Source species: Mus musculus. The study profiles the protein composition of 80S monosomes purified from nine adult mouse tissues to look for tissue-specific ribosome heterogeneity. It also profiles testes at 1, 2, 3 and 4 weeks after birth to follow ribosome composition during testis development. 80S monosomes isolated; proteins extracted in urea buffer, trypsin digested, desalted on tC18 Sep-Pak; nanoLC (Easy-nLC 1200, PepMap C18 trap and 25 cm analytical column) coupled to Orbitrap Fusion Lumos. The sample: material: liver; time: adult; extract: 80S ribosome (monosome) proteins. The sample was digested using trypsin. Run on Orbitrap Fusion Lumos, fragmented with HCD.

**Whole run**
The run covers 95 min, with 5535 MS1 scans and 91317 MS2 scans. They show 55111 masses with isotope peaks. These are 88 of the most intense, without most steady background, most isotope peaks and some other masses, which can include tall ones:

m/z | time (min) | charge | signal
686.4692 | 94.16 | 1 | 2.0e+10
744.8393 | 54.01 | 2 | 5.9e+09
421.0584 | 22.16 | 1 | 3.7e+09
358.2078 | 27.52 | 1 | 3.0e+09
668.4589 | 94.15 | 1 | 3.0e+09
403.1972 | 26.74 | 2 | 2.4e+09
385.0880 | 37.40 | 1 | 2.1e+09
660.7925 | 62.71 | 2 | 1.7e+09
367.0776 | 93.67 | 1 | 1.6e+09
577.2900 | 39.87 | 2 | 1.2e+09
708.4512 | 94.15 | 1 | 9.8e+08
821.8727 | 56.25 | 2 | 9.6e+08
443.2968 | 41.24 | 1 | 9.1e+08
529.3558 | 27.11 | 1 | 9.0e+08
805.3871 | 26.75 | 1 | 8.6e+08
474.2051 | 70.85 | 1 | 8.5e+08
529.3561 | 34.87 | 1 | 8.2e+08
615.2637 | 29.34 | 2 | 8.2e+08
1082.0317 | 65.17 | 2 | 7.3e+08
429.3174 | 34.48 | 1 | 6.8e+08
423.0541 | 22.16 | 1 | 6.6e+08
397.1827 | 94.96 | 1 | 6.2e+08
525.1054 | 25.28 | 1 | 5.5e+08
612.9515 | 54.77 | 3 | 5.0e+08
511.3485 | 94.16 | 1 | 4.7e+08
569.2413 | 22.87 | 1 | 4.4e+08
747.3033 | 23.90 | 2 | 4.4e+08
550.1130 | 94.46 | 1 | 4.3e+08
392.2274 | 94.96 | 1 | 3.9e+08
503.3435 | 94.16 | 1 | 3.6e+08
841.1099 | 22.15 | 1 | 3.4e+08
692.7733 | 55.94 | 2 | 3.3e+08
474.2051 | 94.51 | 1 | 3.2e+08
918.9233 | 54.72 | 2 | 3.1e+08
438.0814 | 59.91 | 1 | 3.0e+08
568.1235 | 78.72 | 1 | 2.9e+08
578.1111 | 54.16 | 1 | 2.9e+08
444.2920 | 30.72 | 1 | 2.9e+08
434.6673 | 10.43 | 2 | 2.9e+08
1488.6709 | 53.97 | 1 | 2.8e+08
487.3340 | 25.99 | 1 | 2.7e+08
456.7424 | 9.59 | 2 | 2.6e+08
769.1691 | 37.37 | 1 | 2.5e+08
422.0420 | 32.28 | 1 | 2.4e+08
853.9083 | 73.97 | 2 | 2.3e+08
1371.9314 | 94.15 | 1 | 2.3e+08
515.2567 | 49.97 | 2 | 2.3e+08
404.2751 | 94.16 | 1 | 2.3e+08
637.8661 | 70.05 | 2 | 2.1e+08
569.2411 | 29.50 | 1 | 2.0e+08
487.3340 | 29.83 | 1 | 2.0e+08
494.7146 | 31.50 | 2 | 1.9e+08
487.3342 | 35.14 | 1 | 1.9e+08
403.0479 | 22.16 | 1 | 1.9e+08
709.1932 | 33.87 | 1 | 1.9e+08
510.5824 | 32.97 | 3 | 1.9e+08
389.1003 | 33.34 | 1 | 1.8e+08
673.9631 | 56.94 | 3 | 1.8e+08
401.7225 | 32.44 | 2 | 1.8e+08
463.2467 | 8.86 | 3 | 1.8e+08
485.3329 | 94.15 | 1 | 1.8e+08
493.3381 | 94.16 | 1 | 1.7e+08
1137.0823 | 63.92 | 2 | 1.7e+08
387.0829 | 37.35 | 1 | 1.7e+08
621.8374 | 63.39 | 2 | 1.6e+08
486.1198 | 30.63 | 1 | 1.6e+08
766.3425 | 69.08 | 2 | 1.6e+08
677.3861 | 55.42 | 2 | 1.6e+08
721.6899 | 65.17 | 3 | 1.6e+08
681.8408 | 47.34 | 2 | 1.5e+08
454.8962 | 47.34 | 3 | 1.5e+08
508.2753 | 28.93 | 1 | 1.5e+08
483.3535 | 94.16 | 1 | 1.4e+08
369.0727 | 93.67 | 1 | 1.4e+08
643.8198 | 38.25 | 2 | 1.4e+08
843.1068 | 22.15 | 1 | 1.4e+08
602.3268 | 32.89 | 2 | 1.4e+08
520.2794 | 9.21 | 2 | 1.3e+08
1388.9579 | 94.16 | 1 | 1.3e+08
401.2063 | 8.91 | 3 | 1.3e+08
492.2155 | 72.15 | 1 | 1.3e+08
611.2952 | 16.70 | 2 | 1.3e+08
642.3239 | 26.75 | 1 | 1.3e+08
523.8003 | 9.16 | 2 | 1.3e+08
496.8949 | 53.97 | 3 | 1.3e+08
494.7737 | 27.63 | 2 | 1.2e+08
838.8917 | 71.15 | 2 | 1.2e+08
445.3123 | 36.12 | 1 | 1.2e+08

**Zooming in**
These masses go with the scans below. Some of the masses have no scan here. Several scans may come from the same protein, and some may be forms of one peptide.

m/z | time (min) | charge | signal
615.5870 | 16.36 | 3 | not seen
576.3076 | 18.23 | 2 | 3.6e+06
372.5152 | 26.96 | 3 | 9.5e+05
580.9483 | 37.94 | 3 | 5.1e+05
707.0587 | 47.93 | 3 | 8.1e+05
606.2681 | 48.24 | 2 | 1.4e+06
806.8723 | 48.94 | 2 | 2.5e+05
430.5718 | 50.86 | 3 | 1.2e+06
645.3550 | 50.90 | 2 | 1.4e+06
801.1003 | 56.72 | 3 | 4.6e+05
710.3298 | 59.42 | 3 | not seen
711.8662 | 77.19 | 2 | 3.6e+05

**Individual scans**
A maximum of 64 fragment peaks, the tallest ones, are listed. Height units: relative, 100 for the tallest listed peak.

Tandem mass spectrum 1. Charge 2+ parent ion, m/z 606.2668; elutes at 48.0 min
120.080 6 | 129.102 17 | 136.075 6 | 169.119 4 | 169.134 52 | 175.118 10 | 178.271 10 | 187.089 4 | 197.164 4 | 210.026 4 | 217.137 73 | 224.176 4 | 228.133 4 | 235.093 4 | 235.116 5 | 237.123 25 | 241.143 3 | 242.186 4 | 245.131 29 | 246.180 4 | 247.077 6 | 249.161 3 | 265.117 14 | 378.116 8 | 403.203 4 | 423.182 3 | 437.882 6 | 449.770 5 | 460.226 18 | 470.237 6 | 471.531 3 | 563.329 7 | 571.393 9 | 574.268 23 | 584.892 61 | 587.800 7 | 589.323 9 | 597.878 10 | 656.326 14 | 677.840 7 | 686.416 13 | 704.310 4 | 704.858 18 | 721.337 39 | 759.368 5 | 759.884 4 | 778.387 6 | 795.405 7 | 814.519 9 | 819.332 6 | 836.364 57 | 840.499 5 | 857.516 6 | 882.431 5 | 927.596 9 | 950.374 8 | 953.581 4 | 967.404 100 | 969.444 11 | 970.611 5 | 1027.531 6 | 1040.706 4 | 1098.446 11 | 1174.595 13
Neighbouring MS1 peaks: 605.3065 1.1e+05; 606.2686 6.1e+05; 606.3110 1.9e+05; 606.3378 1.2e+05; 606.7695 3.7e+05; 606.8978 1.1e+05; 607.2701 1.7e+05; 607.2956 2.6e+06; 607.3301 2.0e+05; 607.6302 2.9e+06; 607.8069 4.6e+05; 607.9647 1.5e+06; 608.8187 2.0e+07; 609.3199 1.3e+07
Fragment matches: y1 at 175.118 | y3 at 403.203 | y4 at 460.226 | y5 at 574.268 | y6 at 721.337 | y7 at 836.364 | y8 at 967.404 | y9 at 1098.446 | b2 at 245.131 | y6-NH3 at 704.310 | y7-NH3 at 819.332 | y8-NH3 at 950.374 | a2 at 217.137 | int MD at 247.077 | int MMD at 378.116 | imm F at 120.080
Possible peptides: {"LMMDFNGNNR": "very strong, 99%"}
Protein: APOBEC1 complementation factor (A1cf, Q5YD48)

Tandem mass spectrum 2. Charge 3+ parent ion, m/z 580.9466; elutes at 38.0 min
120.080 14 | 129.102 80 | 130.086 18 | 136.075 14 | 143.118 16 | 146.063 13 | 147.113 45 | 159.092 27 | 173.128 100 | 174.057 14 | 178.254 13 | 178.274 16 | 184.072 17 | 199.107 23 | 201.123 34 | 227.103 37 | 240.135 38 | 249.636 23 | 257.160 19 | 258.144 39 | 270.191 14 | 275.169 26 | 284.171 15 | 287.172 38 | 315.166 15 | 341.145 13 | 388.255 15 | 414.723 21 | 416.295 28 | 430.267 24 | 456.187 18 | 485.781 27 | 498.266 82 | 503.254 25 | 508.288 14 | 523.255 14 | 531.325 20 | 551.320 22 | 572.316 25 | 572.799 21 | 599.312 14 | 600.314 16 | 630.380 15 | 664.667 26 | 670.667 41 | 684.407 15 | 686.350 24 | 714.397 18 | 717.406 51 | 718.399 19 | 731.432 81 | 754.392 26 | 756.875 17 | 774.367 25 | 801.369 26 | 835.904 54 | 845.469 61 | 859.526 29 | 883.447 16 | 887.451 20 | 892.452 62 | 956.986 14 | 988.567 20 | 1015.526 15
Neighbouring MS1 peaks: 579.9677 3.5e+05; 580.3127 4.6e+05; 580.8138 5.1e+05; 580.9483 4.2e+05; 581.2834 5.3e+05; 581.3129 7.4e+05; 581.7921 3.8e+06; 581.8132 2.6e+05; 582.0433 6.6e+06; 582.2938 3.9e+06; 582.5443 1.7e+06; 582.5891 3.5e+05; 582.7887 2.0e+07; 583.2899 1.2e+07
Fragment matches: y4 at 498.266 | y4^2+ at 249.636 | y5 at 599.312 | y6 at 686.350 | y7 at 801.369 | b5 at 503.254 | b6 at 600.314 | b8 at 754.392 | a6 at 572.316 | imm Y at 136.075 | imm W at 159.092
Possible peptides: {"KYGGPPPGWDSTPPER": "strong, 90%"}
Protein: APOBEC1 complementation factor (A1cf, Q5YD48)

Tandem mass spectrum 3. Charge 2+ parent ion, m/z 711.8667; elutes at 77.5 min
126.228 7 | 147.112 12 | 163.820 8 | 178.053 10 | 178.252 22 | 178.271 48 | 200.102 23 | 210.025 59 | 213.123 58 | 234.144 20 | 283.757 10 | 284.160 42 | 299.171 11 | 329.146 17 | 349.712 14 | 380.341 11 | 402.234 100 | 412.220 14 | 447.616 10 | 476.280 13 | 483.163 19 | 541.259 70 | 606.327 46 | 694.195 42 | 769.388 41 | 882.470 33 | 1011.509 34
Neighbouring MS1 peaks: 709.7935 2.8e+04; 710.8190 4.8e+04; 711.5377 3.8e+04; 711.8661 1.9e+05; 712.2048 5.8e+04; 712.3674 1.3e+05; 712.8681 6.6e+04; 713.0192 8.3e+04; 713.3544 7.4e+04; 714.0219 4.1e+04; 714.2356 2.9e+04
Fragment matches: y1 at 147.112 | y2 at 234.144 | y4 at 402.234 | y6 at 606.327 | y7 at 769.388 | y8 at 882.470 | y9 at 1011.509 | b2 at 213.123 | b3 at 284.160 | b4 at 412.220 | b5 at 541.259 | int AQ at 200.102 | int VAQ at 299.171 | int AQE at 329.146
Possible peptides: {"[Acetyl]-AVAQELYGFPASK": "very strong, 99%"}
Protein: 2'-5'-oligoadenylate synthase-like protein 1 (Oasl1, Q8VI94)

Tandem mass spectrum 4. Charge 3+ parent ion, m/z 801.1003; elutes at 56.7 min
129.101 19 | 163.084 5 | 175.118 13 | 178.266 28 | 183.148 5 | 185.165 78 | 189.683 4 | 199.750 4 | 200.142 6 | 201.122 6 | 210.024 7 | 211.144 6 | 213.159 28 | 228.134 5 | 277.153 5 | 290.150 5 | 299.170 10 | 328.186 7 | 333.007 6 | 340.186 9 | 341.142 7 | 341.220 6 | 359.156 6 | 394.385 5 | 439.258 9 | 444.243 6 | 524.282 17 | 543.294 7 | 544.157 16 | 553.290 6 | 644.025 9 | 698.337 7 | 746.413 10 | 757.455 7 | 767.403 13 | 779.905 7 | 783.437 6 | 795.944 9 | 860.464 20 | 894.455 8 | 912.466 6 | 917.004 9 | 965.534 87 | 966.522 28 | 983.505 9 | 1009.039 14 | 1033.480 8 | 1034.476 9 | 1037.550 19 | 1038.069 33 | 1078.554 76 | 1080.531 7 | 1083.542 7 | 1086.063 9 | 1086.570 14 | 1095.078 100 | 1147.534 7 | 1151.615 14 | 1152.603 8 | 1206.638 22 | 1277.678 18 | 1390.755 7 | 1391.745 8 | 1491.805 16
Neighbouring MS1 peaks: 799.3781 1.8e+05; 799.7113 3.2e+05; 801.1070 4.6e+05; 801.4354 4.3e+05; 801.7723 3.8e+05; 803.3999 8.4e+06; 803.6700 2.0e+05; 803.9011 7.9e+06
Fragment matches: y1 at 175.118 | y4 at 524.282 | y6 at 767.403 | y9 at 1078.554 | y10 at 1206.638 | y11 at 1277.678 | y12 at 1390.755 | y13 at 1491.805 | y13^2+ at 746.413 | y14^2+ at 795.944 | y15^2+ at 860.464 | y16^2+ at 917.004 | y17^2+ at 965.534 | y18^2+ at 1009.039 | y19^2+ at 1037.550 | y20^2+ at 1095.078 | y21^2+ at 1151.615 | b2 at 213.159 | b3 at 328.186 | y20-H2O^2+ at 1086.063 | y20-NH3^2+ at 1086.570 | a2 at 185.165 | int PI-CO at 183.148 | int VT at 201.122 | int PI at 211.144 | int PIE at 340.186 | int DKD at 359.156
Possible peptides: {"VLDGSPIEVTLAKPVDKDSYVR": "very strong, 99%"}
Protein: APOBEC1 complementation factor (A1cf, Q5YD48)

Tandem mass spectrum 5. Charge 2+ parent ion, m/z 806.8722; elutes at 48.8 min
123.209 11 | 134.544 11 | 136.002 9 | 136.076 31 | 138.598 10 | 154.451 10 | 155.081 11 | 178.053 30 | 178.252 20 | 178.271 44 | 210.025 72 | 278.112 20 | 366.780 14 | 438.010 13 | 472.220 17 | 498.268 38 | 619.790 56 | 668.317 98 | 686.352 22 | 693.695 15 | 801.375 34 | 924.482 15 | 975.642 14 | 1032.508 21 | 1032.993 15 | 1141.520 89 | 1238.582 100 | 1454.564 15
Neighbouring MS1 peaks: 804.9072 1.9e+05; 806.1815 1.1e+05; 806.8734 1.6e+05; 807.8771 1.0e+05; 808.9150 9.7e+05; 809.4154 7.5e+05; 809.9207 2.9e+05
Against scan 2, the neutral mass is about 128.09 Da lighter. Shared peaks include scan 2's y4, y6 and y7. Moved by the same mass: scan 2's b6 to 472.220 (b5 here).
Fragment matches: y4 at 498.268 | y6 at 686.352 | y7 at 801.375 | y10 at 1141.520 | y11 at 1238.582 | y11^2+ at 619.790 | y12^2+ at 668.317 | b3 at 278.112 | b5 at 472.220 | int GP at 155.081 | imm Y at 136.076
Possible peptides: {"YGGPPPGWDSTPPER": "strong, 90%"}
Protein: APOBEC1 complementation factor (A1cf, Q5YD48)

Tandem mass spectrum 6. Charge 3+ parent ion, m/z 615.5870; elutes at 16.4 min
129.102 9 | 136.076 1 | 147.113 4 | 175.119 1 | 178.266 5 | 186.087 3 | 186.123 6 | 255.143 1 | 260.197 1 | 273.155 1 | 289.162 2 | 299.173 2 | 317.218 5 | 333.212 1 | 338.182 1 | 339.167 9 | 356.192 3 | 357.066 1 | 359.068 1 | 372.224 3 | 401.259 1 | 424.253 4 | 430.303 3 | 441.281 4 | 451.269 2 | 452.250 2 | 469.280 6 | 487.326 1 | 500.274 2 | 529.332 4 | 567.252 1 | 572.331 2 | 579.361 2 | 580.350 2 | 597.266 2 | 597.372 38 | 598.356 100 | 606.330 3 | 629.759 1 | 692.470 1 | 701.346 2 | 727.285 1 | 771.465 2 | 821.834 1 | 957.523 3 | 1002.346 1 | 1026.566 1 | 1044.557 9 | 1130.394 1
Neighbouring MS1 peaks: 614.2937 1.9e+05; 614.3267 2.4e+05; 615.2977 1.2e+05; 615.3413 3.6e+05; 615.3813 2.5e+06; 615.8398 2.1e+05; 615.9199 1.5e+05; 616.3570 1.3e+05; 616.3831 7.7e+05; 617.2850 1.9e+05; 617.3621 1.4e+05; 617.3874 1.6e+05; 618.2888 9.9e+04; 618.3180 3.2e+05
Fragment matches: y1 at 175.119 | y2 at 289.162 | y4 at 567.252 | y5 at 727.285 | y7 at 1002.346 | y8 at 1130.394 | y9^2+ at 629.759 | b2 at 186.087 | y12-NH3^2+ at 821.834 | imm Y at 136.076
Possible peptides: {"ANQC[Carbamidomethyl]LKQDC[Carbamidomethyl]C[Carbamidomethyl]YDNR": "strong, 90%"}
Protein: 2'-5'-oligoadenylate synthase-like protein 1 (Oasl1, Q8VI94)
Further peaks fit a co-eluting peptide: GKSGEIEPVSVK/2 at m/z 615.34, with y1 at 147.113 | b2 at 186.123 | b3 at 273.155 | y3 at 333.212 | y5 at 529.332 | b7 at 701.346 | y7 at 771.465 | y9 at 957.523 | y10 at 1044.557

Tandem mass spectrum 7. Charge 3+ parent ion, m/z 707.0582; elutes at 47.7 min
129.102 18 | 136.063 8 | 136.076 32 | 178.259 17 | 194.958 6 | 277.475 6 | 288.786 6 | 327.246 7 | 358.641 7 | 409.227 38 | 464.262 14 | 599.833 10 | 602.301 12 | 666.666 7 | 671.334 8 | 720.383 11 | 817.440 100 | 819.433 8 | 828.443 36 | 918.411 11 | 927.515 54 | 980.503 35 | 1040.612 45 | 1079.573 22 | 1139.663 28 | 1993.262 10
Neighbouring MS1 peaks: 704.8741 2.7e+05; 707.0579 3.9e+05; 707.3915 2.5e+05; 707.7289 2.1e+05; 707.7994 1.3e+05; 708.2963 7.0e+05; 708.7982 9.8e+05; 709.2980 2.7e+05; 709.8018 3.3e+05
Fragment matches: y7 at 720.383 | y8 at 817.440 | y8^2+ at 409.227 | y9 at 980.503 | y10 at 1079.573 | b8 at 828.443 | b9 at 927.515 | b9^2+ at 464.262 | b10 at 1040.612 | b11 at 1139.663 | y1-H2O at 129.102 | imm Y at 136.076
Possible peptides: {"KVTEGVVDVIVYPSAADKTK": "strong, 90%"}
Protein: APOBEC1 complementation factor (A1cf, Q5YD48)

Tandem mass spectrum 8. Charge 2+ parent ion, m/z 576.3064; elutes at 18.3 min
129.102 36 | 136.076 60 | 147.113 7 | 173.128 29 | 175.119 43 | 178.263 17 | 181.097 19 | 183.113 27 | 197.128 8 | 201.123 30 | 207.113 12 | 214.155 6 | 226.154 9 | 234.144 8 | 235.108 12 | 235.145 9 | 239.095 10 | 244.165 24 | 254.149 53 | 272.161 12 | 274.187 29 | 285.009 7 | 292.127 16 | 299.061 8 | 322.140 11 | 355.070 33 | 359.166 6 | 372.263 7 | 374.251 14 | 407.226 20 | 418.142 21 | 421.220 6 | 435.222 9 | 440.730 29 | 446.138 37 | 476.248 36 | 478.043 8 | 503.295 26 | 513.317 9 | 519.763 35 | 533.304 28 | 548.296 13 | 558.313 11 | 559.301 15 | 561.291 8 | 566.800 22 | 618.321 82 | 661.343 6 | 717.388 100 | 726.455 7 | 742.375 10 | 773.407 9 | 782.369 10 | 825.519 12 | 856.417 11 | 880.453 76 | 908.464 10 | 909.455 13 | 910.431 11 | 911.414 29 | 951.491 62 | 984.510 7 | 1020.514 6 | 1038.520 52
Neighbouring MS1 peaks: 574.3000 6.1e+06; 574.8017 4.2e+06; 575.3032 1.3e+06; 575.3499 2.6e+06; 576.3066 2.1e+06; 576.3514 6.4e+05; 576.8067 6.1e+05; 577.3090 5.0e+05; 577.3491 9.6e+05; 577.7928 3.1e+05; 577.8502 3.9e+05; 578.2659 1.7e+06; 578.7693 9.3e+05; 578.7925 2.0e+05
Fragment matches: y1 at 175.119 | y3 at 374.251 | y4 at 503.295 | y5 at 618.321 | y6 at 717.388 | y7 at 880.453 | y7^2+ at 440.730 | y8 at 951.491 | y8^2+ at 476.248 | y9 at 1038.520 | y9^2+ at 519.763 | b2 at 201.123 | b3 at 272.161 | b4 at 435.222 | y9-H2O at 1020.514 | b2-H2O at 183.113 | b3-H2O at 254.149 | a2 at 173.128 | a3 at 244.165 | a4 at 407.226 | int AY-CO at 207.113 | int AY at 235.108 | int SAY at 322.140 | imm Y at 136.076
Possible peptides: {"LSAYVDEAKR": "very strong, 99%"}
Protein: APOBEC1 complementation factor (A1cf, Q5YD48)

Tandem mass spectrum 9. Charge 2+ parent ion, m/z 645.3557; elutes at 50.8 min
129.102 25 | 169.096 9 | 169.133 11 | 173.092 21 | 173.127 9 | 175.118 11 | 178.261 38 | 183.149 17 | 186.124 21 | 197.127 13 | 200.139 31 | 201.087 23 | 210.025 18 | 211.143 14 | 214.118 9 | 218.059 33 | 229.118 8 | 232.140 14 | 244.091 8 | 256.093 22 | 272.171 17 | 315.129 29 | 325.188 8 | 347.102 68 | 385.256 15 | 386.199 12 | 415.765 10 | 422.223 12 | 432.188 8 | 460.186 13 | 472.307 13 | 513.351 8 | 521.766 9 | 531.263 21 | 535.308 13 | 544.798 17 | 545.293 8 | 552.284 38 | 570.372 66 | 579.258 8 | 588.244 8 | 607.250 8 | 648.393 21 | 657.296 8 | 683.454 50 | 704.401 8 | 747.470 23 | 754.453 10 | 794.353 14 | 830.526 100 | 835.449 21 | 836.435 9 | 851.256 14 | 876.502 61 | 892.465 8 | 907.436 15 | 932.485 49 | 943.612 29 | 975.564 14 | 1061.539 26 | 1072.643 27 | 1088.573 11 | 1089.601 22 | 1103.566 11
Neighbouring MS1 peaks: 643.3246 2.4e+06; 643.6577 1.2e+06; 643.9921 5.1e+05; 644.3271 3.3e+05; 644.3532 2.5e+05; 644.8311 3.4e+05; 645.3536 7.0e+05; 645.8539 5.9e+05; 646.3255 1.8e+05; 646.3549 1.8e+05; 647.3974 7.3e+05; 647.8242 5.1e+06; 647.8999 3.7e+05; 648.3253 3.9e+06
Fragment matches: y1 at 175.118 | y2 at 272.171 | y3 at 385.256 | y4 at 513.351 | y5 at 570.372 | y6 at 683.454 | y7 at 830.526 | y7^2+ at 415.765 | y8 at 943.612 | y8^2+ at 472.307 | y9 at 1072.643 | b2 at 218.059 | b3 at 347.102 | b4 at 460.186 | b5 at 607.250 | a4 at 432.188 | a5 at 579.258
Possible peptides: {"GC[Carbamidomethyl]EIFIGKLPR": "very strong, 99%"}
Protein: APOBEC1 complementation factor (A1cf, Q5YD48)

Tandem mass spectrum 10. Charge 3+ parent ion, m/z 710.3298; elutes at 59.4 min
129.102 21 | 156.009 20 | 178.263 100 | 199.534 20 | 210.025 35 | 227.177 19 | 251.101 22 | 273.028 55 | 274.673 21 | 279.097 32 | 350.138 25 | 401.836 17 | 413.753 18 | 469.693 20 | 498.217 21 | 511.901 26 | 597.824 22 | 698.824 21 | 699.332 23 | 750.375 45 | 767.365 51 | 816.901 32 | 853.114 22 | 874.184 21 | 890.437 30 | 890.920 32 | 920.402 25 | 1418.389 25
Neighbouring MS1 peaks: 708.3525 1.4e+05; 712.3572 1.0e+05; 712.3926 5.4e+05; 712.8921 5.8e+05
Fragment matches: y13^2+ at 767.365 | y14^2+ at 816.901 | y15^2+ at 890.437 | b2 at 279.097 | b3 at 350.138 | y1-H2O at 129.102 | a2 at 251.101
Possible peptides: {"DYAFVHFSNREDAVEAMK": "strong, 90%"}
Protein: APOBEC1 complementation factor (A1cf, Q5YD48)

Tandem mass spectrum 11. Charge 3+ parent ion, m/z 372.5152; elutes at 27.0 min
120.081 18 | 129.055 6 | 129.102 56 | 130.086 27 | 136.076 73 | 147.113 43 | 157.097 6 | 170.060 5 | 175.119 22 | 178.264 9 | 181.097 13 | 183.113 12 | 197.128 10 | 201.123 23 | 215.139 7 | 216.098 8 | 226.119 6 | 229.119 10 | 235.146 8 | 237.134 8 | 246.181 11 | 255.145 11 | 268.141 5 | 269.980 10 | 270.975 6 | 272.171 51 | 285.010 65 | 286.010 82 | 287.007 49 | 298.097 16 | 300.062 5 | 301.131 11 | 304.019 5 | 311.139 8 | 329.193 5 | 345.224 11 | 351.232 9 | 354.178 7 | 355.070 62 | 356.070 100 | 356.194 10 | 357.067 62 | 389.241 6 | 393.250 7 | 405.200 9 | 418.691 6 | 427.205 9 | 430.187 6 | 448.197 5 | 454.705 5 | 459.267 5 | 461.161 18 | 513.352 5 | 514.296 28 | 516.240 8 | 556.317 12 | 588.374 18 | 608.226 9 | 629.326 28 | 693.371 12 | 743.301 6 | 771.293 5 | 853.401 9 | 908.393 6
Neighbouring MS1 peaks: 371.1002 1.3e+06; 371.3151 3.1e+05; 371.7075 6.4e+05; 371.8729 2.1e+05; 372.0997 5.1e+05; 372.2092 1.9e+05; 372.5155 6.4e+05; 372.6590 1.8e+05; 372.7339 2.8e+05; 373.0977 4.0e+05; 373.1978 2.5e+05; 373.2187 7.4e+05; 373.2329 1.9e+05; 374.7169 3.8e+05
Fragment matches: y1 at 147.113 | y2 at 246.181 | y3 at 393.250 | y3^2+ at 197.128 | y4 at 556.317 | y5 at 693.371 | y6 at 853.401 | y6^2+ at 427.205 | y1-H2O at 129.102 | y1-NH3 at 130.086 | y6-NH3^2+ at 418.691 | a2 at 235.146 | int HYF at 448.197 | int YC[Carbamidomethyl]H at 461.161 | int C[Carbamidomethyl]HYF at 608.226 | imm F at 120.081 | imm Y at 136.076
Possible peptides: {"VYC[Carbamidomethyl]HYFVK": "very strong, 99%"}
Protein: Large ribosomal subunit protein uL22m (Mrpl22, Q8BU88)

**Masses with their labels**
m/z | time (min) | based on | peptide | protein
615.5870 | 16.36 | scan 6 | ANQC[Carbamidomethyl]LKQDC[Carbamidomethyl]C[Carbamidomethyl]YDNR | Oasl1
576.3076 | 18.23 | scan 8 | LSAYVDEAKR | A1cf
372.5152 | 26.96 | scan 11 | VYC[Carbamidomethyl]HYFVK | Mrpl22
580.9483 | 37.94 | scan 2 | KYGGPPPGWDSTPPER | A1cf
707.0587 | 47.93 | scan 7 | KVTEGVVDVIVYPSAADKTK | A1cf
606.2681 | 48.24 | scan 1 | LMMDFNGNNR | A1cf
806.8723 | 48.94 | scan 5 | YGGPPPGWDSTPPER | A1cf
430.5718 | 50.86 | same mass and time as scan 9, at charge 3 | GC[Carbamidomethyl]EIFIGKLPR | A1cf
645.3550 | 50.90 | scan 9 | GC[Carbamidomethyl]EIFIGKLPR | A1cf
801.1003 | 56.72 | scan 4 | VLDGSPIEVTLAKPVDKDSYVR | A1cf
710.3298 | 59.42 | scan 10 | DYAFVHFSNREDAVEAMK | A1cf
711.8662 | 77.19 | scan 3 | [Acetyl]-AVAQELYGFPASK | Oasl1

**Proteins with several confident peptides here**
- Scans 1, 2, 4, 5, 7, 8, 9 and 10: 8 peptides of APOBEC1 complementation factor (A1cf, Q5YD48). These scans cover residues 39-65, 87-96, 158-177, 267-284, 290-311 and 503-512 of its 595 residues.
- Scans 3 and 6: 2 peptides of 2'-5'-oligoadenylate synthase-like protein 1 (Oasl1, Q8VI94). These scans cover residues 2-14 and 322-335 of its 511 residues.